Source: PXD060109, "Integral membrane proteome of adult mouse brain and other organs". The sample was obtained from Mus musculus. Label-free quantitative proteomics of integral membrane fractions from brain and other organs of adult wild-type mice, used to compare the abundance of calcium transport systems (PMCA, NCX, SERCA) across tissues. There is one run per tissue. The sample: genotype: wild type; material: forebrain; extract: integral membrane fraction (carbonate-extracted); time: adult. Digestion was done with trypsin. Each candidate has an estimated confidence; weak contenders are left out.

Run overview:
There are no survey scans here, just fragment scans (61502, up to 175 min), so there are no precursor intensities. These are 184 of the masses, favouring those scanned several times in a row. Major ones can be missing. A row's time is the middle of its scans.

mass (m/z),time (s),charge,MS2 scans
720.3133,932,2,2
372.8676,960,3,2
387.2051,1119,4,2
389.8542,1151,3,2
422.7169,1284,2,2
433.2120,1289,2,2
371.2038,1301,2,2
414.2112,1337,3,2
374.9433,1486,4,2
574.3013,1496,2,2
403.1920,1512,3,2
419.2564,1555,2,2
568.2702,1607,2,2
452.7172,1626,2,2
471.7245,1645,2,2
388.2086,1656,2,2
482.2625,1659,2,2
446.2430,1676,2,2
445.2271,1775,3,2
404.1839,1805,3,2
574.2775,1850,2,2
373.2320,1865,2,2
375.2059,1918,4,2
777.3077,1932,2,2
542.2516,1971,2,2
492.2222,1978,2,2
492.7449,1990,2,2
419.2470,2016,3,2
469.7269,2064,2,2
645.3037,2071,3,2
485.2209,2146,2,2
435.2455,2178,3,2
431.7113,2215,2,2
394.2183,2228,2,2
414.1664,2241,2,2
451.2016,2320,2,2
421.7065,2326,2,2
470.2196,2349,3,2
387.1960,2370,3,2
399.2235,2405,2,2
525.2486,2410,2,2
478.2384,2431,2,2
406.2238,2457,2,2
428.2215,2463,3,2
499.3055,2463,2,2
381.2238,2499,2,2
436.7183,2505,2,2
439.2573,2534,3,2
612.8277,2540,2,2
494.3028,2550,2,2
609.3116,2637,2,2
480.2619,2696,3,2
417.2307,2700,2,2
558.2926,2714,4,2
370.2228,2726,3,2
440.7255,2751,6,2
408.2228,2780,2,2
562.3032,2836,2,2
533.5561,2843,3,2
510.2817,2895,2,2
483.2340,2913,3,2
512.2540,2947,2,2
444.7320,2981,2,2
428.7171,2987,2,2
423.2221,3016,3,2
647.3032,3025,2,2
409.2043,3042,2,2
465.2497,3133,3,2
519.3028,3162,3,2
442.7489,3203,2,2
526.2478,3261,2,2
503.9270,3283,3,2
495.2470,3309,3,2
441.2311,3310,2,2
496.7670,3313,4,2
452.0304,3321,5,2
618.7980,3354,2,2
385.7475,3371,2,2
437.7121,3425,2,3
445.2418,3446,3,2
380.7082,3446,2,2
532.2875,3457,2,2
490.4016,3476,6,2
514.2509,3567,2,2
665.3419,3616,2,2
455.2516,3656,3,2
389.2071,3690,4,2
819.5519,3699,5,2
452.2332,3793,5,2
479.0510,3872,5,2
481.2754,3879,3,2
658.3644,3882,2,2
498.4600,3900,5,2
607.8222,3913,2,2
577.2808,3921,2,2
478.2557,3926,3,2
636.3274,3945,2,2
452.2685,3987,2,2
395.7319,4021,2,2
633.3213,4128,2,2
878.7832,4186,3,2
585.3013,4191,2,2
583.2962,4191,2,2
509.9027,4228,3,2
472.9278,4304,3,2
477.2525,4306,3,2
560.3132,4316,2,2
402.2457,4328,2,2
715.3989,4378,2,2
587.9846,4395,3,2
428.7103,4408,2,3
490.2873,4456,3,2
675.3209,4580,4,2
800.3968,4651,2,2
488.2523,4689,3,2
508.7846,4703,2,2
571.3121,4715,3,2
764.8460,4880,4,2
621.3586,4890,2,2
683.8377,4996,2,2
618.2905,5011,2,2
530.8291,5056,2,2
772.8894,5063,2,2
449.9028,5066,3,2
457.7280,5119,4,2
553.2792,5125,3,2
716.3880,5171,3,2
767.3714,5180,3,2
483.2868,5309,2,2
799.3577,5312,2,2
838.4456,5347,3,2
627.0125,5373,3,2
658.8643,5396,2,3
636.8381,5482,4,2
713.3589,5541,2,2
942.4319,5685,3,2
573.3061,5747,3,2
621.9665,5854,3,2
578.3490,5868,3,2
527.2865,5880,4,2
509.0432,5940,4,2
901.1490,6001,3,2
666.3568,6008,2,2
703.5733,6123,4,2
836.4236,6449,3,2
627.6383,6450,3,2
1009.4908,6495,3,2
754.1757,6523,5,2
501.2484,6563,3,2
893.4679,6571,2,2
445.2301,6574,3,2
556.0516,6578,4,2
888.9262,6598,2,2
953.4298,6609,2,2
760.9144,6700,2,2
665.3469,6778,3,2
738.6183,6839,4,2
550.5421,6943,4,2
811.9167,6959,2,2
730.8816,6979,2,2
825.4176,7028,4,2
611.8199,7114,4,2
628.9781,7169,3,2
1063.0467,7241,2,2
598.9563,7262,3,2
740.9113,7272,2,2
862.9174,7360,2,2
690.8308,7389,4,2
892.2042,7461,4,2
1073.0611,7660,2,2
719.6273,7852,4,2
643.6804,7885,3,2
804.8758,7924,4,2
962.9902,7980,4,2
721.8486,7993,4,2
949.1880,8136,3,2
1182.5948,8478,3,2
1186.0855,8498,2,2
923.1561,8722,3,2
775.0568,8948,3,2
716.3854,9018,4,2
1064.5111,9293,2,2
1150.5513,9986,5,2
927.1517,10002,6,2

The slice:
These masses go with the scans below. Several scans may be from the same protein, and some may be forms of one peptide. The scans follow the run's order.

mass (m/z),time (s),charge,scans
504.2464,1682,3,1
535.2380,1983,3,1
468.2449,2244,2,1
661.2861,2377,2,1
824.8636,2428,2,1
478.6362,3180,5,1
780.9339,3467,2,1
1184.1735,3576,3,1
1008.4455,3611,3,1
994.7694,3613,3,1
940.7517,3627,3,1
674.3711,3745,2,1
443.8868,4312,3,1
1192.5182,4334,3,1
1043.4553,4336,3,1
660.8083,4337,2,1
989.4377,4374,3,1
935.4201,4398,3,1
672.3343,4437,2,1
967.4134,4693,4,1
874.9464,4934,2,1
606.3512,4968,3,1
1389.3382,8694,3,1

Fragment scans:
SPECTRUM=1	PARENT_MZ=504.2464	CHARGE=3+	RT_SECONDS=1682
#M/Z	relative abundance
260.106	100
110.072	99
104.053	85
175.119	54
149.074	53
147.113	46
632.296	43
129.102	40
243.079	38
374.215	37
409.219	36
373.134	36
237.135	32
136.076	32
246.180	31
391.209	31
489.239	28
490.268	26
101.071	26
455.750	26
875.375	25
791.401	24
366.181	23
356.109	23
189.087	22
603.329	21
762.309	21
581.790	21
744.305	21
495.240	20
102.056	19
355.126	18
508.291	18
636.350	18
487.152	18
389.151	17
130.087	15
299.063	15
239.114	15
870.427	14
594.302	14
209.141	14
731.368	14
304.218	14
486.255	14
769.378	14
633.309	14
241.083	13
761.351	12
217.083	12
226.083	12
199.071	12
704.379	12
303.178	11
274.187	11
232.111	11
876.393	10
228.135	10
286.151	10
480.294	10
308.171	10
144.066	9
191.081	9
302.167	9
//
Candidate sequences: {"HVATVQNEEEAQR": "confident, 99%"}
From: Uncharacterized protein C1orf21 homolog (Q8K207)
Fragment ions: 110.07 H immonium | 175.12 y1 | 632.30 y5 | 374.22 y3 | 409.22 b4 | 373.13 NEE internal | 237.14 b2 | 391.21 b4-H2O | 490.27 b5-H2O | 101.07 Q immonium | 875.38 y7 | 744.31 y6-NH3 | 102.06 E immonium | 355.13 NEE-H2O internal | 508.29 b5 | 636.35 b6 | 209.14 a2 | 761.35 y6 | 303.18 y2 | 286.15 y2-NH3 | 480.29 a5 | 308.17 b3

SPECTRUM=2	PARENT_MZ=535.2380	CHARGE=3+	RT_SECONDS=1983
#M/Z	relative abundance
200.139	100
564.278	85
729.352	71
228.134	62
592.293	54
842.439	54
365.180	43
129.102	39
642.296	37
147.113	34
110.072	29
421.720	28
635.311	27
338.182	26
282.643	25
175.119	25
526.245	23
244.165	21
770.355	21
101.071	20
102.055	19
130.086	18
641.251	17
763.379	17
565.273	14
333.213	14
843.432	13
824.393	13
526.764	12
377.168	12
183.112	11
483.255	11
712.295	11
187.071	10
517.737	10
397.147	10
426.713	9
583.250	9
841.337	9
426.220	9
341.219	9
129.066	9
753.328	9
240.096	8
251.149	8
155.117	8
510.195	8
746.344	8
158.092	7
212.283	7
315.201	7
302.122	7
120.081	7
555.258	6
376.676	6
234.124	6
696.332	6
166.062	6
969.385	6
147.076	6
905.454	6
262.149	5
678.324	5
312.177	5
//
Candidate sequences: {"N(-17.03)GKDQDAEQAPEYR": "possible, 50%", "NGKDQ(-17.03)DAEQAPEYR": "unlikely, 20%"}
Localization is not certain.
From: Myelin-oligodendrocyte glycoprotein (Mog, Q61885), if the peptide is right
Fragment ions, assuming the first: 564.28 y4 | 635.31 y5 | 338.18 y2 | 282.64 y4^2 | 175.12 y1 | 101.07 Q immonium | 102.06 E immonium | 641.25 b6 | 763.38 y6 | 712.30 b7 | 841.34 b8 | 746.34 y6-NH3 | 158.09 y1-NH3 | 969.39 b9

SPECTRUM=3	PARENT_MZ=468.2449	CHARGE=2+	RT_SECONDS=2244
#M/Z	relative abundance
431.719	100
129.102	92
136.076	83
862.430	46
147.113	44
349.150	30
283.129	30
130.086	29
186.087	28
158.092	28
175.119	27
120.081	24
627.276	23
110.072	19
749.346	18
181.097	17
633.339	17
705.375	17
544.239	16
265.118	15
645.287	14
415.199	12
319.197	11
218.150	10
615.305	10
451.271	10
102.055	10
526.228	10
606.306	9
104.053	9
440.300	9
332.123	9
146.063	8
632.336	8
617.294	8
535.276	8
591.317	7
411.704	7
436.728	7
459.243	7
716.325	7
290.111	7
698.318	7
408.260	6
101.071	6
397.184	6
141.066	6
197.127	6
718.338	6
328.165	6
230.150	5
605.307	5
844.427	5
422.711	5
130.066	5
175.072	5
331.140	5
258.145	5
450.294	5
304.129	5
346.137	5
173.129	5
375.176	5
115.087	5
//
Candidate sequences: {"EKMDLTAK": "possible, 40%"}
From: Malate dehydrogenase, cytoplasmic (Mdh1, P14152), if the peptide is right
Fragment ions: 129.10 y1-H2O | 147.11 y1 | 130.09 y1-NH3 | 319.20 y3 | 218.15 y2 | 102.06 a1 | 104.05 M immonium | 617.29 b5 | 459.24 precursor-H2O^2 | 718.34 b6 | 230.15 a2 | 258.15 b2

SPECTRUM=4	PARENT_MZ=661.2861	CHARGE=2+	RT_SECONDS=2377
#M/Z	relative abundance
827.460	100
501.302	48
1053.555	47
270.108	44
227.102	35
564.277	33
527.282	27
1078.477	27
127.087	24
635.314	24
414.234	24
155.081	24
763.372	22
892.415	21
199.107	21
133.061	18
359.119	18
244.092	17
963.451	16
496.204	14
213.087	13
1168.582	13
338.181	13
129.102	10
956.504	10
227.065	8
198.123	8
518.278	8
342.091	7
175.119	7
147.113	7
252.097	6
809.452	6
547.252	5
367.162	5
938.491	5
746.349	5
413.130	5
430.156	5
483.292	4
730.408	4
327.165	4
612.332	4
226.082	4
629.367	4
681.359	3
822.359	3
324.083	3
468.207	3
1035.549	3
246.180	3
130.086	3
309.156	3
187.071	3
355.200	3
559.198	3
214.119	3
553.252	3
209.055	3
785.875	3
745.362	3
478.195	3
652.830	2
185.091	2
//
Candidate sequences: {"DQDAEQAPEYR": "confident, 99%"}
From: Myelin-oligodendrocyte glycoprotein (Mog, Q61885)
Fragment ions: 564.28 y4 | 1078.48 y9 | 635.31 y5 | 763.37 y6 | 892.42 y7 | 359.12 b3 | 244.09 b2 | 963.45 y8 | 338.18 y2 | 227.07 b2-NH3 | 342.09 b3-NH3 | 175.12 y1 | 547.25 y4-NH3 | 746.35 y6-NH3 | 413.13 b4-NH3 | 430.16 b4 | 226.08 b2-H2O | 309.16 y5-H2O^2 | 559.20 b5 | 745.36 y6-H2O

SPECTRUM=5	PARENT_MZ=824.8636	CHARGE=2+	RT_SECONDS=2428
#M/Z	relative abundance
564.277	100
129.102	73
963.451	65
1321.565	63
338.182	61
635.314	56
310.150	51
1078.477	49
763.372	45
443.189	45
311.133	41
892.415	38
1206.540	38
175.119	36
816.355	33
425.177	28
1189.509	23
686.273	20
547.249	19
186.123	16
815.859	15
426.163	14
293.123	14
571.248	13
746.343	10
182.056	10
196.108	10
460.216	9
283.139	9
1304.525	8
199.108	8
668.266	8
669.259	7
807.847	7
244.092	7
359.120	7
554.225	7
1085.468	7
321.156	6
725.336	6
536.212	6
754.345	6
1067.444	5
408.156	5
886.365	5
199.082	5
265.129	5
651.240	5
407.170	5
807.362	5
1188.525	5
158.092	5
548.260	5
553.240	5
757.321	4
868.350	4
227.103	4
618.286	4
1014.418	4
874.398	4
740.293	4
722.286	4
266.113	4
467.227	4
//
Relative to scan 4, this peptide measures about 327.15 Da heavier. The peaks in common include that scan's y1, y2, y4, y5, y6, y7, y8 and y9. Moved by the same mass: that scan's b2 to 571.25 (b5 here), b3 to 686.27 (b6 here), b5 to 886.37 (b8 here).
Candidate sequences: {"(+27.99)-NGKDQDAEQAPEYR": "probable, 90%"}
From: Myelin-oligodendrocyte glycoprotein (Mog, Q61885)
Fragment ions: 564.28 y4 | 963.45 y8 | 1321.57 y11 | 338.18 y2 | 635.31 y5 | 310.15 b3-H2O | 1078.48 y9 | 763.37 y6 | 443.19 b4 | 311.13 b3-NH3 | 892.42 y7 | 1206.54 y10 | 175.12 y1 | 816.36 precursor-NH3^2 | 425.18 b4-H2O | 1189.51 y10-NH3 | 686.27 b6 | 547.25 y4-NH3 | 186.12 GK internal | 815.86 precursor-H2O^2 | 426.16 b4-NH3 | 571.25 b5 | 746.34 y6-NH3 | 182.06 b2-H2O | 1304.53 y11-NH3 | 199.11 PE-CO internal | 668.27 b6-H2O | 244.09 DQ internal | 359.12 DQD internal | 554.23 b5-NH3 | 321.16 y2-NH3 | 725.34 y12^2 | 1067.44 b10-H2O | 886.37 b8 | 1188.53 y10-H2O | 158.09 y1-NH3 | 553.24 b5-H2O | 868.35 b8-H2O | 227.10 PE internal | 618.29 y5-NH3 | 1014.42 b9 | 874.40 y7-H2O | 740.29 b7-NH3 | 467.23 y3

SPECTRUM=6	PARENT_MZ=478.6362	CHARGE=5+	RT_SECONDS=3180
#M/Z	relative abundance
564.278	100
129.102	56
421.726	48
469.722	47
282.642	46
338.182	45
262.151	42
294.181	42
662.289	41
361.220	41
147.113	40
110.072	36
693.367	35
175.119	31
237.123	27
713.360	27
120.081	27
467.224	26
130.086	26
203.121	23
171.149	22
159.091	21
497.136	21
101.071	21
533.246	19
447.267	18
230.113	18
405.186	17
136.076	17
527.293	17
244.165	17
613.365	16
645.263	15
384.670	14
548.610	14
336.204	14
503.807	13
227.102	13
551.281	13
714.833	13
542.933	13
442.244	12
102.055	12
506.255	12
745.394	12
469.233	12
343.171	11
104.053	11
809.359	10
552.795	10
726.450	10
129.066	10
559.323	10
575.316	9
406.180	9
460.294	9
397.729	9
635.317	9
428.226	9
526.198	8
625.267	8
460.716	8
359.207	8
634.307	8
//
Against scan 4, the neutral mass is about 1067.59 Da heavier. Recurring here: that scan's y1, y2, y4 and y5.
Candidate sequences: {"VVHLYRN(+0.98)GKDQDAEQAPEYR": "likely, 65%", "VVHLYRNGKDQDAEQ(+0.98)APEYR": "unlikely, 10%"}
Localization is not certain.
From: Myelin-oligodendrocyte glycoprotein (Mog, Q61885), if the peptide is right
Fragment ions, assuming the first: 564.28 y4 | 282.64 y4^2 | 338.18 y2 | 110.07 H immonium | 175.12 y1 | 467.22 y3 | 171.15 a2 | 101.07 Q immonium | 136.08 Y immonium | 336.20 b3 | 542.93 b14^3 | 442.24 b7^2 | 102.06 E immonium | 635.32 y5

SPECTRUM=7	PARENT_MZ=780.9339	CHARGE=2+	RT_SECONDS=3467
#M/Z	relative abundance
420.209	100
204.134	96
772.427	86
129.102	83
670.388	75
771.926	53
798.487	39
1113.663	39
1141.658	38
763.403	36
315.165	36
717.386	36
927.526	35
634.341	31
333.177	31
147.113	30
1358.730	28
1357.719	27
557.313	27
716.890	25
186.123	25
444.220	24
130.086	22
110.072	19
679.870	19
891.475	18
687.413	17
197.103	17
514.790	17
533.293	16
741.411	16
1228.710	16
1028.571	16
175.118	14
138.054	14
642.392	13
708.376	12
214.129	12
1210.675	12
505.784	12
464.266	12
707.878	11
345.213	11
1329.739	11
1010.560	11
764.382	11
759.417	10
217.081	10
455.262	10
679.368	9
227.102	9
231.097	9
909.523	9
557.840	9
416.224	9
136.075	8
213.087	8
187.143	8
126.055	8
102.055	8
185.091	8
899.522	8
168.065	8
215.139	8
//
Candidate sequences: {"GRTELLKETISEGK": "confident, 99%"}
From: Myelin-oligodendrocyte glycoprotein (Mog, Q61885)
Fragment ions: 420.21 y4 | 204.13 y2 | 772.43 precursor-NH3^2 | 129.10 y1-H2O | 670.39 b6 | 771.93 precursor-H2O^2 | 798.49 b7 | 1113.66 a10 | 1141.66 b10 | 315.17 y3-H2O | 927.53 b8 | 634.34 y6 | 333.18 y3 | 147.11 y1 | 186.12 y2-H2O | 444.22 b4 | 130.09 y1-NH3 | 891.48 y8 | 197.10 b2-NH3 | 514.79 b9^2 | 533.29 y5 | 1028.57 b9 | 642.39 a6 | 708.38 b13^2 isotope | 214.13 b2 | 1210.68 b11-H2O | 505.78 b9-H2O^2 | 464.27 b8^2 | 707.88 b13^2 | 1010.56 b9-H2O | 217.08 SE internal | 455.26 b8-H2O^2 | 679.37 b12^2 | 231.10 TE internal | 909.52 b8-H2O | 416.22 a4 | 213.09 TE-H2O internal | 187.14 TI-CO internal | 102.06 E immonium | 215.14 TI internal

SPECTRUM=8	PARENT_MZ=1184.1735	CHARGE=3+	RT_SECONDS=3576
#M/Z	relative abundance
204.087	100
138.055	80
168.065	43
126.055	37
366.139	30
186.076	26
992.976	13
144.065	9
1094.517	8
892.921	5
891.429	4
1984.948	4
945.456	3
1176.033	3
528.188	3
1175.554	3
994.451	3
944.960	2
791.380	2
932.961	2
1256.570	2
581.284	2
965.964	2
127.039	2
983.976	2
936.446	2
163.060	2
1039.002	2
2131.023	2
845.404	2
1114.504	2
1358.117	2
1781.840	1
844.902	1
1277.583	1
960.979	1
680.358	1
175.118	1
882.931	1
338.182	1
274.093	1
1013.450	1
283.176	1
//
Candidate sequences: {"ISPGKN(+1768.64)ATGM(+15.99)EVGWYR": "probable, 90%"}
From: Myelin-oligodendrocyte glycoprotein (Mog, Q61885)
Fragment ions: 204.09 oxonium HexNAc | 138.06 oxonium HexNAc fragment | 168.07 oxonium HexNAc-2H2O | 366.14 oxonium HexHexNAc | 186.08 oxonium HexNAc-H2O | 992.98 Y1^2 | 144.07 oxonium HexNAc fragment | 1094.52 Y2^2 | 891.43 Y0^2 | 1984.95 Y1 | 528.19 oxonium Hex2HexNAc | 1175.55 Y3^2 | 791.38 y14^2 | 1256.57 Y4^2 | 581.28 y4 | 2131.02 Y1+Fuc | 1114.50 y9 | 1781.84 Y0 | 680.36 y5 | 175.12 y1 | 338.18 y2 | 1013.45 y8 | 283.18 PGK internal

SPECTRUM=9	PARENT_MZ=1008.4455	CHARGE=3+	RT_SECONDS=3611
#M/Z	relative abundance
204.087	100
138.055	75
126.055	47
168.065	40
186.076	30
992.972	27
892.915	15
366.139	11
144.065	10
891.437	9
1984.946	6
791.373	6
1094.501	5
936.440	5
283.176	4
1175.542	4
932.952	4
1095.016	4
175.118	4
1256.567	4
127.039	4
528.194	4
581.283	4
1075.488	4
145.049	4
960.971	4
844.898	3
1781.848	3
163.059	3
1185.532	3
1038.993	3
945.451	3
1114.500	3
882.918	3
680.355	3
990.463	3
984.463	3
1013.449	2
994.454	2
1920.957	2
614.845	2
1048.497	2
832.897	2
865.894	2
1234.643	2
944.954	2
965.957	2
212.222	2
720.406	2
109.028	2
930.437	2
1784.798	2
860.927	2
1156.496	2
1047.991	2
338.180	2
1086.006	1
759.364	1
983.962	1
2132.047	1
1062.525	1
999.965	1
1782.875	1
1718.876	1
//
Candidate sequences: {"ISPGKNATGM(+15.99)EVGWYR with an N-glycan of about 1241 Da, composition not settled": "probable, 90%"}
From: Myelin-oligodendrocyte glycoprotein (Mog, Q61885)
Fragment ions: 204.09 oxonium HexNAc | 138.06 oxonium HexNAc fragment | 168.07 oxonium HexNAc-2H2O | 186.08 oxonium HexNAc-H2O | 992.97 Y1^2 | 366.14 oxonium HexHexNAc | 144.07 oxonium HexNAc fragment | 891.44 Y0^2 | 1984.95 Y1 | 791.37 y14^2 | 1094.50 Y2^2 | 283.18 PGK internal | 1175.54 Y3^2 | 175.12 y1 | 1256.57 Y4^2 | 528.19 oxonium Hex2HexNAc | 581.28 y4 | 1781.85 Y0 | 1185.53 y10 | 1114.50 y9 | 680.36 y5 | 1013.45 y8 | 338.18 y2

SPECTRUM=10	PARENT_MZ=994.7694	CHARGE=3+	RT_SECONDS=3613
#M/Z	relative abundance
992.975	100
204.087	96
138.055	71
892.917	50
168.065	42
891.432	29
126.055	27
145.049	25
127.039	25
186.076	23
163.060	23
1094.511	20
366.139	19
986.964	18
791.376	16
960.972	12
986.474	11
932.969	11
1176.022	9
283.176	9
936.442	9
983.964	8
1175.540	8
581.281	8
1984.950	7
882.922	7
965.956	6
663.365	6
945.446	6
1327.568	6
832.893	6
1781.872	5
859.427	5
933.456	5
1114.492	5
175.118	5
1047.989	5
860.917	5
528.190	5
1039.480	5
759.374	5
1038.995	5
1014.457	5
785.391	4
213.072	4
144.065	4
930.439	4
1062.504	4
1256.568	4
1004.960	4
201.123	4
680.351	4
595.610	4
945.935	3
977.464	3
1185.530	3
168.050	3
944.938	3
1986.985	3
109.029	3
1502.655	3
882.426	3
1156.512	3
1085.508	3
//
Candidate sequences: {"ISPGKNATGM(+15.99)EVGWYR carrying about 1200 Da of N-glycan of unsettled composition": "probable, 90%"}
From: Myelin-oligodendrocyte glycoprotein (Mog, Q61885)
Fragment ions: 992.98 Y1^2 | 204.09 oxonium HexNAc | 138.06 oxonium HexNAc fragment | 168.07 oxonium HexNAc-2H2O | 891.43 Y0^2 | 186.08 oxonium HexNAc-H2O | 1094.51 Y2^2 | 366.14 oxonium HexHexNAc | 791.38 y14^2 | 283.18 PGK internal | 1175.54 Y3^2 | 581.28 y4 | 1984.95 Y1 | 1781.87 Y0 | 1114.49 y9 | 175.12 y1 | 528.19 oxonium Hex2HexNAc | 759.37 y14-CH4SO^2 | 144.07 oxonium HexNAc fragment | 1256.57 Y4^2 | 201.12 b2 | 680.35 y5 | 1185.53 y10

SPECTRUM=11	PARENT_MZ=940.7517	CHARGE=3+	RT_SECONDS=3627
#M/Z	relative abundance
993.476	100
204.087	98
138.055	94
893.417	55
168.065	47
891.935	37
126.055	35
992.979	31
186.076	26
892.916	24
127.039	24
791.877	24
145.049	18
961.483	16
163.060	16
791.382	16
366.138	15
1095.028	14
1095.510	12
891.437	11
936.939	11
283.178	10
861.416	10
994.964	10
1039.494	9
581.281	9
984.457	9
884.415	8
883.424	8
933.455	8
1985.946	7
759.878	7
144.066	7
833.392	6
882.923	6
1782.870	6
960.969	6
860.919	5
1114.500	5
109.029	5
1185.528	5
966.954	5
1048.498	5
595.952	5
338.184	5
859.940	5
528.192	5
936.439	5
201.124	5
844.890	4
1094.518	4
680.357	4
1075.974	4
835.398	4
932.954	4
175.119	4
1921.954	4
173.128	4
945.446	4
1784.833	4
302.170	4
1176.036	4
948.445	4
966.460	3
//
Candidate sequences: {"ISPGKNATGM(+15.99)EVGWYR with an N-glycan of about 1038 Da, composition not settled": "probable, 90%"}
From: Myelin-oligodendrocyte glycoprotein (Mog, Q61885)
Fragment ions: 204.09 oxonium HexNAc | 138.06 oxonium HexNAc fragment | 168.07 oxonium HexNAc-2H2O | 992.98 Y1^2 | 186.08 oxonium HexNAc-H2O | 791.38 y14^2 | 366.14 oxonium HexHexNAc | 891.44 Y0^2 | 283.18 PGK internal | 581.28 y4 | 144.07 oxonium HexNAc fragment | 1114.50 y9 | 1185.53 y10 | 338.18 y2 | 528.19 oxonium Hex2HexNAc | 201.12 b2 | 1094.52 Y2^2 | 680.36 y5 | 175.12 y1 | 173.13 a2

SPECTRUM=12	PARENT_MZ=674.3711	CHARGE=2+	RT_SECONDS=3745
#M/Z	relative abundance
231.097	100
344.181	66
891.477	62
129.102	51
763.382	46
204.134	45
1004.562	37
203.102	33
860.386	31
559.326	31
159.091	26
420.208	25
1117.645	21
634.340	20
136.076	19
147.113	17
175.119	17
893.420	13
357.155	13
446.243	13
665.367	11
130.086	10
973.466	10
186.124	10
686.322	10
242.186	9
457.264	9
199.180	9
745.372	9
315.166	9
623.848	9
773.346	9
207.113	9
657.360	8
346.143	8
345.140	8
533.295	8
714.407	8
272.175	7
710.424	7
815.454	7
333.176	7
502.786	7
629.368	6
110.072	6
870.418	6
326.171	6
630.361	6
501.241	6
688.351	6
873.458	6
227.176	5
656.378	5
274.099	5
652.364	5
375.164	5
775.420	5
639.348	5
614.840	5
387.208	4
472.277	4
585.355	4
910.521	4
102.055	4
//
Against scan 7, this peptide measures about 213.13 Da lighter. The peaks in common include that scan's y1, y2, y3, y4, y5, y6 and y8. Moved by the same mass: that scan's b4 to 231.10 (b2 here), b6 to 457.26 (b4 here), b7 to 585.36 (b5 here), b8 to 714.41 (b6 here), b9 to 815.45 (b7 here).
Candidate sequences: {"TELLKETISEGK": "confident, 99%"}
From: Myelin-oligodendrocyte glycoprotein (Mog, Q61885)
Fragment ions: 231.10 b2 | 344.18 b3 | 891.48 y8 | 129.10 y1-H2O | 763.38 y7 | 204.13 y2 | 1004.56 y9 | 203.10 a2 | 559.33 y10^2 | 420.21 y4 | 1117.65 y10 | 634.34 y6 | 147.11 y1 | 446.24 y8^2 | 665.37 precursor-H2O^2 | 130.09 y1-NH3 | 186.12 y2-H2O | 242.19 LK internal | 457.26 b4 | 199.18 LL-CO internal | 745.37 y7-H2O | 315.17 y3-H2O | 623.85 y11^2 | 533.30 y5 | 714.41 b6 | 815.45 b7 | 333.18 y3 | 502.79 y9^2 | 326.17 b3-H2O | 227.18 LL internal | 614.84 y11-H2O^2 | 472.28 LKET internal | 585.36 b5 | 910.52 b8-H2O | 102.06 E immonium

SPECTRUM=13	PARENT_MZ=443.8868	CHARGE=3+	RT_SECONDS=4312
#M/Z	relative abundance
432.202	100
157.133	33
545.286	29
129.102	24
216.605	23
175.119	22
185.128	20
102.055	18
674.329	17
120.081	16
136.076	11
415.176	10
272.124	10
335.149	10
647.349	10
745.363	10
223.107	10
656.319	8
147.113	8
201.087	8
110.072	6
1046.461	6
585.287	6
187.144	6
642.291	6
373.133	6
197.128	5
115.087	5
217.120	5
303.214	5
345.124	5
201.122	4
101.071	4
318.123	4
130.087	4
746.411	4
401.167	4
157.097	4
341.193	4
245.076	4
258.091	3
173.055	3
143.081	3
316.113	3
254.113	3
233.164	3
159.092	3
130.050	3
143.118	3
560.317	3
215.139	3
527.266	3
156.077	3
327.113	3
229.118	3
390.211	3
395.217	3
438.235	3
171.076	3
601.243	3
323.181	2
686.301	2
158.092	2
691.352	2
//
Candidate sequences: {"ALVGDEAELPC(+57.02)R": "confident, 99%"}
From: Myelin-oligodendrocyte glycoprotein (Mog, Q61885)
Fragment ions: 432.20 y3 | 157.13 a2 | 545.29 y4 | 129.10 VG-CO internal | 216.61 y3^2 | 175.12 y1 | 185.13 b2 | 102.06 E immonium | 674.33 y5 | 415.18 y3-NH3 | 272.12 VGD internal | 335.15 y2 | 745.36 y6 | 656.32 b7 | 201.09 EA internal | 1046.46 y9 | 585.29 b6 | 373.13 GDEA internal | 318.12 y2-NH3 | 401.17 VGDE internal | 157.10 VG internal | 245.08 DE internal | 258.09 PC(+57.02) internal | 173.06 GD internal | 316.11 DEA internal | 438.24 b5-H2O | 158.09 y1-NH3

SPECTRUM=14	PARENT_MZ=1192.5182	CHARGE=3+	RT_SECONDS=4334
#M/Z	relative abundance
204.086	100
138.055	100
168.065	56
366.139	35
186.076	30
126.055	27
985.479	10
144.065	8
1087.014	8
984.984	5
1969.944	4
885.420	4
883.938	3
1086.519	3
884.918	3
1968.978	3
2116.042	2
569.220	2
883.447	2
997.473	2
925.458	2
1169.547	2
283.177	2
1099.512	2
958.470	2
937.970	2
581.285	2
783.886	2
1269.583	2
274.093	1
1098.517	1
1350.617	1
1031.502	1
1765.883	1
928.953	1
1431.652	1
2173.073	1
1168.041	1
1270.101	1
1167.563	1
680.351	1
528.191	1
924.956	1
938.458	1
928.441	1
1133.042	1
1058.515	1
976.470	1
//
Candidate sequences: {"ISPGKNATGMEVGWYR plus an N-glycan near 1810 Da; its composition is open": "probable, 90%"}
From: Myelin-oligodendrocyte glycoprotein (Mog, Q61885)
Fragment ions: 204.09 oxonium HexNAc | 138.06 oxonium HexNAc fragment | 168.07 oxonium HexNAc-2H2O | 366.14 oxonium HexHexNAc | 186.08 oxonium HexNAc-H2O | 985.48 Y1^2 isotope | 144.07 oxonium HexNAc fragment | 984.98 Y1^2 | 1086.52 b11 | 1968.98 Y1 | 883.45 Y0^2 | 997.47 y8 | 1169.55 y10 | 283.18 PGK internal | 1099.51 y9 isotope | 581.29 y4 | 1098.52 y9 | 1765.88 Y0 | 1167.56 b12-H2O | 680.35 y5 | 528.19 oxonium Hex2HexNAc

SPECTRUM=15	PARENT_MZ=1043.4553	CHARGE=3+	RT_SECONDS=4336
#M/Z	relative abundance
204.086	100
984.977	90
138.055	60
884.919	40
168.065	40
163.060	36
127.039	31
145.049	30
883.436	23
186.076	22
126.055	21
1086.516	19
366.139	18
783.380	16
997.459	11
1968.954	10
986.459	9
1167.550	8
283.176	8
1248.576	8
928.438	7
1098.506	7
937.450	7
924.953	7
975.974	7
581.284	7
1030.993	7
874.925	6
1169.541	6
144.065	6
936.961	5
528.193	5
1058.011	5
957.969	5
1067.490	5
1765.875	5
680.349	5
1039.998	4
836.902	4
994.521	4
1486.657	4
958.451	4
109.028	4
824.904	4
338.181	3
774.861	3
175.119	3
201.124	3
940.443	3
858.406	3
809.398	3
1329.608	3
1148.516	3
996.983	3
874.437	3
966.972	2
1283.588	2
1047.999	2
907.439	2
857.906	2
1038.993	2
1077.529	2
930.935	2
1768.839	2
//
Candidate sequences: {"ISPGKN(+1362.48)ATGMEVGWYR": "probable, 90%"}
From: Myelin-oligodendrocyte glycoprotein (Mog, Q61885)
Fragment ions: 204.09 oxonium HexNAc | 984.98 Y1^2 | 138.06 oxonium HexNAc fragment | 168.07 oxonium HexNAc-2H2O | 883.44 Y0^2 | 186.08 oxonium HexNAc-H2O | 1086.52 b11 | 366.14 oxonium HexHexNAc | 783.38 y14^2 | 997.46 y8 | 1968.95 Y1 | 1167.55 Y3^2 | 283.18 PGK internal | 1248.58 Y4^2 | 1098.51 y9 | 581.28 y4 | 1169.54 y10 | 144.07 oxonium HexNAc fragment | 528.19 oxonium Hex2HexNAc | 1058.01 Y1+Fuc^2 | 1765.88 Y0 | 680.35 y5 | 338.18 y2 | 774.86 y14-NH3^2 | 175.12 y1 | 201.12 b2 | 940.44 y7 | 809.40 y6 | 1329.61 Y5^2 | 1283.59 y11

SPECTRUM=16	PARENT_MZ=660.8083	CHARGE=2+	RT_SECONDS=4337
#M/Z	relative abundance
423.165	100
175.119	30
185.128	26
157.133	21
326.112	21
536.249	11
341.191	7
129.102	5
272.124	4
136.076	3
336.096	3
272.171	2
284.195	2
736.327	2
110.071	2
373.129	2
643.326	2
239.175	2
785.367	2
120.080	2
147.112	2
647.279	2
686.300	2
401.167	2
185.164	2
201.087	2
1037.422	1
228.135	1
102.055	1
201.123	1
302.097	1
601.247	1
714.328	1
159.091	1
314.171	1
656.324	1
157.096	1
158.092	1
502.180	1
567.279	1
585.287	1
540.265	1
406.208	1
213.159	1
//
Compared with scan 13, the neutral mass is about 9.04 Da lighter. Shared peaks include that scan's b2, b6, b7 and y1. Shifted by that mass: that scan's y2 to 326.11, y3 to 423.17, y4 to 536.25, y6 to 736.33, y9 to 1037.42.
Candidate sequences: {"ALVGDEAELPC(+47.98)R": "probable, 90%"}
From: Myelin-oligodendrocyte glycoprotein (Mog, Q61885)
Fragment ions: 423.17 y3 | 175.12 y1 | 185.13 b2 | 157.13 a2 | 326.11 y2 | 536.25 y4 | 129.10 VG-CO internal | 272.12 VGD internal | 284.20 b3 | 736.33 y6 | 785.37 b8 | 647.28 y5-H2O | 401.17 VGDE internal | 185.16 LV-CO internal | 201.09 EA internal | 1037.42 y9 | 102.06 E immonium | 302.10 GDE internal | 314.17 AEL internal | 656.32 b7 | 157.10 VG internal | 158.09 y1-NH3 | 567.28 b6-H2O | 585.29 b6 | 213.16 LV internal

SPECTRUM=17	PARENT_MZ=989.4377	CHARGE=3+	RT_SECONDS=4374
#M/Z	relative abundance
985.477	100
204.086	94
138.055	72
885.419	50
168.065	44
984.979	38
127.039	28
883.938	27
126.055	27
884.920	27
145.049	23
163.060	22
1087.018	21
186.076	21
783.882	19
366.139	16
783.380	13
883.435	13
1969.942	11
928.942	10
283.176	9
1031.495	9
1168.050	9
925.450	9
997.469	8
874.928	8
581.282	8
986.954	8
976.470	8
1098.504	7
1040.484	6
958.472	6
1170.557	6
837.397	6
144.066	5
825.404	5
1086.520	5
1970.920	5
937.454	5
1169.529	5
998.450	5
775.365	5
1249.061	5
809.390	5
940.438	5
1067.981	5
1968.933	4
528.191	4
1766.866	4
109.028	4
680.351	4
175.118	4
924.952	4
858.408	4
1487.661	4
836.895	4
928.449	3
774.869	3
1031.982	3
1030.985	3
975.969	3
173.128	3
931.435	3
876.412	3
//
Candidate sequences: {"ISPGKNATGMEVGWYR, glycosylated (about 1200 Da of glycan, composition uncertain)": "probable, 90%"}
From: Myelin-oligodendrocyte glycoprotein (Mog, Q61885)
Fragment ions: 204.09 oxonium HexNAc | 138.06 oxonium HexNAc fragment | 168.07 oxonium HexNAc-2H2O | 984.98 Y1^2 | 883.94 Y0^2 isotope | 186.08 oxonium HexNAc-H2O | 783.88 y14^2 isotope | 366.14 oxonium HexHexNAc | 783.38 y14^2 | 883.44 Y0^2 | 283.18 PGK internal | 997.47 y8 | 581.28 y4 | 1098.50 y9 | 144.07 oxonium HexNAc fragment | 1086.52 b11 | 1169.53 y10 | 775.37 y14-NH3^2 isotope | 809.39 y6 | 940.44 y7 | 1968.93 Y1 | 528.19 oxonium Hex2HexNAc | 680.35 y5 | 175.12 y1 | 774.87 y14-NH3^2 | 173.13 a2

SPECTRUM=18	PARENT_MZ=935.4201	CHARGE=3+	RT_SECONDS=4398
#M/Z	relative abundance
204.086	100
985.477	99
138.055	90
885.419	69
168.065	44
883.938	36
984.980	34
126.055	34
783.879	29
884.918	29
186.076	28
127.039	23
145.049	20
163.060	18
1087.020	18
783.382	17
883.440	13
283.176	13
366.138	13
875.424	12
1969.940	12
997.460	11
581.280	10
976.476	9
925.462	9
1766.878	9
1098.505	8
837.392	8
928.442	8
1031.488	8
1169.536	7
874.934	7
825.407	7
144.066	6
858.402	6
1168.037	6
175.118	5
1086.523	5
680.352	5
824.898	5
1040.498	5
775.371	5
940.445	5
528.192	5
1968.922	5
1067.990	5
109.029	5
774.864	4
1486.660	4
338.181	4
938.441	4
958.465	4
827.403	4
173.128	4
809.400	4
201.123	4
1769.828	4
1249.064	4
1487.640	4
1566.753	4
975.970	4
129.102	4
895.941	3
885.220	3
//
Candidate sequences: {"ISPGKNATGMEVGWYR plus an N-glycan near 1038 Da; its composition is open": "probable, 90%"}
From: Myelin-oligodendrocyte glycoprotein (Mog, Q61885)
Fragment ions: 204.09 oxonium HexNAc | 138.06 oxonium HexNAc fragment | 168.07 oxonium HexNAc-2H2O | 984.98 Y1^2 | 783.88 y14^2 isotope | 186.08 oxonium HexNAc-H2O | 783.38 y14^2 | 883.44 Y0^2 | 283.18 PGK internal | 366.14 oxonium HexHexNAc | 997.46 y8 | 581.28 y4 | 1098.51 y9 | 1169.54 y10 | 144.07 oxonium HexNAc fragment | 175.12 y1 | 1086.52 b11 | 680.35 y5 | 775.37 y14-NH3^2 isotope | 940.45 y7 | 528.19 oxonium Hex2HexNAc | 1968.92 Y1 | 774.86 y14-NH3^2 | 338.18 y2 | 173.13 a2 | 809.40 y6 | 201.12 b2

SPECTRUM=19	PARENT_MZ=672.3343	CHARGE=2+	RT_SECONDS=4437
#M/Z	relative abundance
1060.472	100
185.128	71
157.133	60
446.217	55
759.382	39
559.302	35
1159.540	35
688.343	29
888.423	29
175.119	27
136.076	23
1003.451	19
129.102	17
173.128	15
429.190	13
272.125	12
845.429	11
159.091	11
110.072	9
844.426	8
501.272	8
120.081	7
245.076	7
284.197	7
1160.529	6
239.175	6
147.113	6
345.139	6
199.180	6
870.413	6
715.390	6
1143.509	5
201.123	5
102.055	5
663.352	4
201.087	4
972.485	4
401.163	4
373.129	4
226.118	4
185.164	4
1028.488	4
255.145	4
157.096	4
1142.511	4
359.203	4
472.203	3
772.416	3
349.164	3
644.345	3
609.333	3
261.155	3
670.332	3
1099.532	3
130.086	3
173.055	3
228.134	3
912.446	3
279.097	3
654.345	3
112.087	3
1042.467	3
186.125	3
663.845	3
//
Relative to scan 13, the neutral mass is about 14.02 Da heavier. Recurring here: scan 13's b2 and y1. Shifted by that mass: scan 13's y2 to 349.16, y3 to 446.22, y4 to 559.30, y5 to 688.34, y6 to 759.38.
Candidate sequences: {"ALVGDEAELPC(+71.04)R": "probable, 90%"}
From: Myelin-oligodendrocyte glycoprotein (Mog, Q61885)
Fragment ions: 1060.47 y9 | 185.13 b2 | 157.13 a2 | 446.22 y3 | 759.38 y6 | 559.30 y4 | 1159.54 y10 | 688.34 y5 | 888.42 y7 | 175.12 y1 | 1003.45 y8 | 129.10 VG-CO internal | 429.19 y3-NH3 | 272.13 VGD internal | 245.08 DE internal | 284.20 b3 | 870.41 y7-H2O | 1143.51 y10-NH3 isotope | 102.06 E immonium | 201.09 EA internal | 401.16 VGDE internal | 157.10 VG internal | 1142.51 y10-NH3 | 349.16 y2 | 670.33 y5-H2O | 173.06 GD internal | 112.09 R-NH3 immonium | 1042.47 y9-H2O

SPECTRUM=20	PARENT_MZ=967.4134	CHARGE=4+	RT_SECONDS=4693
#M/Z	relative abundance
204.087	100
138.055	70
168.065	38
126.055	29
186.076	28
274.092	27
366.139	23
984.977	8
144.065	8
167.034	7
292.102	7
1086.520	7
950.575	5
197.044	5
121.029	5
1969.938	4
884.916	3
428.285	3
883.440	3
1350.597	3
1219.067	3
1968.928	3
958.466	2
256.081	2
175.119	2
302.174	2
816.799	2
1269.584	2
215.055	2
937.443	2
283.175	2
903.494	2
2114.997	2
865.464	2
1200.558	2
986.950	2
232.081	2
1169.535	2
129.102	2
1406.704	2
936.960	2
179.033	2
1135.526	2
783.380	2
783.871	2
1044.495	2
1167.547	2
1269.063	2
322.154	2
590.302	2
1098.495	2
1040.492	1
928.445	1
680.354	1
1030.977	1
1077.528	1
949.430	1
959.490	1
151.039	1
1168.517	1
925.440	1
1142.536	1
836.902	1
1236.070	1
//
Candidate sequences: {"ISPGKN(+2100.76)ATGMEVGWYR": "probable, 90%"}
From: Myelin-oligodendrocyte glycoprotein (Mog, Q61885)
Fragment ions: 204.09 oxonium HexNAc | 138.06 oxonium HexNAc fragment | 168.07 oxonium HexNAc-2H2O | 186.08 oxonium HexNAc-H2O | 274.09 oxonium NeuAc-H2O | 366.14 oxonium HexHexNAc | 984.98 Y1^2 | 144.07 oxonium HexNAc fragment | 292.10 oxonium NeuAc | 1086.52 b11 | 1969.94 Y1 isotope | 883.44 Y0^2 | 1968.93 Y1 | 175.12 y1 | 283.18 PGK internal | 2115.00 Y1+Fuc | 1169.54 y10 | 783.38 y14^2 | 1167.55 Y3^2 | 1098.50 y9 | 680.35 y5

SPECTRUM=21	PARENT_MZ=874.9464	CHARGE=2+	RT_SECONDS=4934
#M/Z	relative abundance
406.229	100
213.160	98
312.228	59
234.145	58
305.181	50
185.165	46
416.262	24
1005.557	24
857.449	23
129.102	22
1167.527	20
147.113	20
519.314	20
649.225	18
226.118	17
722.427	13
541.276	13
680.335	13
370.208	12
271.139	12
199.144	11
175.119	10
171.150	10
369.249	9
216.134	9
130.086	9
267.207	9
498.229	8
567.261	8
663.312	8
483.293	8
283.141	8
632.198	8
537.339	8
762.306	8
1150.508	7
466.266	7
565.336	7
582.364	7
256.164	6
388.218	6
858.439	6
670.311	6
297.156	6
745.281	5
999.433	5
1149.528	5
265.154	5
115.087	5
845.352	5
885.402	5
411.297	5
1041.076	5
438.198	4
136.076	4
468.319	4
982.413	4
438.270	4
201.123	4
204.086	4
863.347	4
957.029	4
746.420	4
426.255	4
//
Candidate sequences: {"VIVVGNPANTNC(+47.98)LTASK": "probable, 90%"}
From: Malate dehydrogenase, cytoplasmic (Mdh1, P14152)
Fragment ions: 406.23 y4 | 213.16 b2 | 312.23 b3 | 234.15 y2 | 305.18 y3 | 185.17 a2 | 129.10 y1-H2O | 1167.53 y11 | 147.11 y1 | 519.31 y5 | 649.23 PANTNC(+47.98) internal | 370.21 VVGN internal | 271.14 VGN internal | 199.14 VV internal | 171.15 VV-CO internal | 369.25 IVVG internal | 216.13 y2-H2O | 130.09 y1-NH3 | 498.23 PANTN internal | 283.14 NPA internal | 1150.51 y11-NH3 | 565.34 b6-NH3 | 582.36 b6 | 256.16 VVG internal | 388.22 y4-H2O | 670.31 y6 | 999.43 y9 | 1149.53 y11-H2O | 885.40 y8 | 411.30 b4 | 468.32 b5 | 982.41 y9-NH3

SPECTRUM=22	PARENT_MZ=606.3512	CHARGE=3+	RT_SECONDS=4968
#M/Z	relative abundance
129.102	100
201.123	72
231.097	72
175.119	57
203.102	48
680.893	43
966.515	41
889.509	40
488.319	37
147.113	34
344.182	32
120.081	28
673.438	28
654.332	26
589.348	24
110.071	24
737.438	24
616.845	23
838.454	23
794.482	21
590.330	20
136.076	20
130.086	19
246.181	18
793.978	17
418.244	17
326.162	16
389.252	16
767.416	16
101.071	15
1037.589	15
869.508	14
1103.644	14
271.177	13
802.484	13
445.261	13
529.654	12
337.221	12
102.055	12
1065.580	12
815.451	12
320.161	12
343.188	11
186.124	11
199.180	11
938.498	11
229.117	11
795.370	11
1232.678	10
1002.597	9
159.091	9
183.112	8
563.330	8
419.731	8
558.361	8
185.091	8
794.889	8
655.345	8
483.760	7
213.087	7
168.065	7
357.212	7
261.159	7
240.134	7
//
Against scan 12, this peptide measures about 469.30 Da heavier. Shared peaks include that scan's b2, b3 and b7. Shifted by that mass: scan 12's y2 to 673.44 (y6 here), y3 to 802.48 (y7 here), y4 to 889.51 (y8 here), y5 to 1002.60 (y9 here), y6 to 1103.64 (y10 here).
Candidate sequences: {"TELLKETISEGKVTLR": "confident, 99%"}
From: Myelin-oligodendrocyte glycoprotein (Mog, Q61885)
Fragment ions: 201.12 IS internal | 231.10 b2 | 175.12 y1 | 203.10 a2 | 680.89 y12^2 | 889.51 y8 | 488.32 y4 | 344.18 b3 | 673.44 y6 | 737.44 y13^2 | 616.85 y11^2 | 794.48 y14^2 isotope | 793.98 y14^2 | 389.25 y3 | 1103.64 y10 | 271.18 y2-NH3 | 802.48 y7 | 445.26 y8^2 | 529.65 y14^3 | 337.22 y6^2 | 102.06 E immonium | 815.45 b7 | 186.12 y3-H2O^2 | 1232.68 y11 | 1002.60 y9 | 183.11 IS-H2O internal | 213.09 b2-H2O

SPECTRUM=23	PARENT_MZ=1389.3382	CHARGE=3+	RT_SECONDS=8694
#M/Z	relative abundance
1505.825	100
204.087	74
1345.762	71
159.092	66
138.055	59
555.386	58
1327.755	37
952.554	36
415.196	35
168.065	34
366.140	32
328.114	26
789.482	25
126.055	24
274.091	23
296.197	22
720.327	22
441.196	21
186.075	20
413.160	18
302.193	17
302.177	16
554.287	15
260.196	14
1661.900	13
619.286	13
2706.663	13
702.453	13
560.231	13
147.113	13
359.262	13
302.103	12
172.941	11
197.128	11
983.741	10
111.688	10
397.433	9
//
Candidate sequences: {"DIWFGTPEGEFVSM(+15.99)GVISDGNSYGVPDDLLYSFPVVIK": "probable, 90%"}
From: Malate dehydrogenase, cytoplasmic (Mdh1, P14152)
Fragment ions: 1505.83 y13 | 159.09 W immonium | 555.39 y5 | 952.55 y8 | 415.20 b3 | 328.11 PDD internal | 789.48 y7 | 296.20 PVV internal | 720.33 b6 | 441.20 PDDL internal | 260.20 y2 | 1661.90 y15 | 619.29 b5 | 702.45 y6 | 560.23 PEGEF internal | 147.11 y1 | 359.26 y3 | 197.13 VP internal

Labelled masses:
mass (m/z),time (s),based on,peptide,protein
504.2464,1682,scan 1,HVATVQNEEEAQR,Uncharacterized protein C1orf21 homolog (Q8K207)
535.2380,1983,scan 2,N(-17.03)GKDQDAEQAPEYR (only a guess),"Mog, if the peptide is right"
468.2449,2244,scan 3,EKMDLTAK (only a guess),"Mdh1, if the peptide is right"
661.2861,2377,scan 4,DQDAEQAPEYR,Mog
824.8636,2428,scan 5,(+27.99)-NGKDQDAEQAPEYR,Mog
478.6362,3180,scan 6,VVHLYRN(+0.98)GKDQDAEQAPEYR (uncertain),"Mog, if the peptide is right"
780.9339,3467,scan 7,GRTELLKETISEGK,Mog
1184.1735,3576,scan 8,ISPGKN(+1768.64)ATGM(+15.99)EVGWYR,Mog
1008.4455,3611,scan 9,"ISPGKNATGM(+15.99)EVGWYR with an N-glycan of about 1241 Da, composition not settled",Mog
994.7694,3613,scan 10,"ISPGKNATGM(+15.99)EVGWYR with an N-glycan of about 1200 Da, composition not settled",Mog
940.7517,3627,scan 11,"ISPGKNATGM(+15.99)EVGWYR with an N-glycan of about 1038 Da, composition not settled",Mog
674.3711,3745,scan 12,TELLKETISEGK,Mog
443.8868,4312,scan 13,ALVGDEAELPC(+57.02)R,Mog
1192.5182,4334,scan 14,ISPGKNATGMEVGWYR plus an N-glycan near 1810 Da; its composition is open,Mog
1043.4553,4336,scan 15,ISPGKN(+1362.48)ATGMEVGWYR,Mog
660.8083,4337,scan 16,ALVGDEAELPC(+47.98)R,Mog
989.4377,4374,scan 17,"ISPGKNATGMEVGWYR, glycosylated (about 1200 Da of glycan, composition uncertain)",Mog
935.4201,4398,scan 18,"ISPGKNATGMEVGWYR, glycosylated (about 1038 Da of glycan, composition uncertain)",Mog
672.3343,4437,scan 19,ALVGDEAELPC(+71.04)R,Mog
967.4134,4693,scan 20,ISPGKN(+2100.76)ATGMEVGWYR,Mog
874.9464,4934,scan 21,VIVVGNPANTNC(+47.98)LTASK,Mdh1
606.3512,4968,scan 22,TELLKETISEGKVTLR,Mog
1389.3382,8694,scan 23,DIWFGTPEGEFVSM(+15.99)GVISDGNSYGVPDDLLYSFPVVIK,Mdh1

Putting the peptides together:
- Scans 4, 5, 7, 8, 9, 10, 11, 12, 13, 14, 15, 16, 17, 18, 19, 20 and 22: 7 peptides of Myelin-oligodendrocyte glycoprotein (Mog, Q61885). These scans cover residues 42-69 and 81-112 of its 246 residues. Scans 2 and 6 may belong here too.
- Scans 21 and 23: 2 peptides of Malate dehydrogenase, cytoplasmic (Mdh1, P14152). These scans cover residues 126-142 and 256-293 of its 334 residues. Scan 3 may belong here too.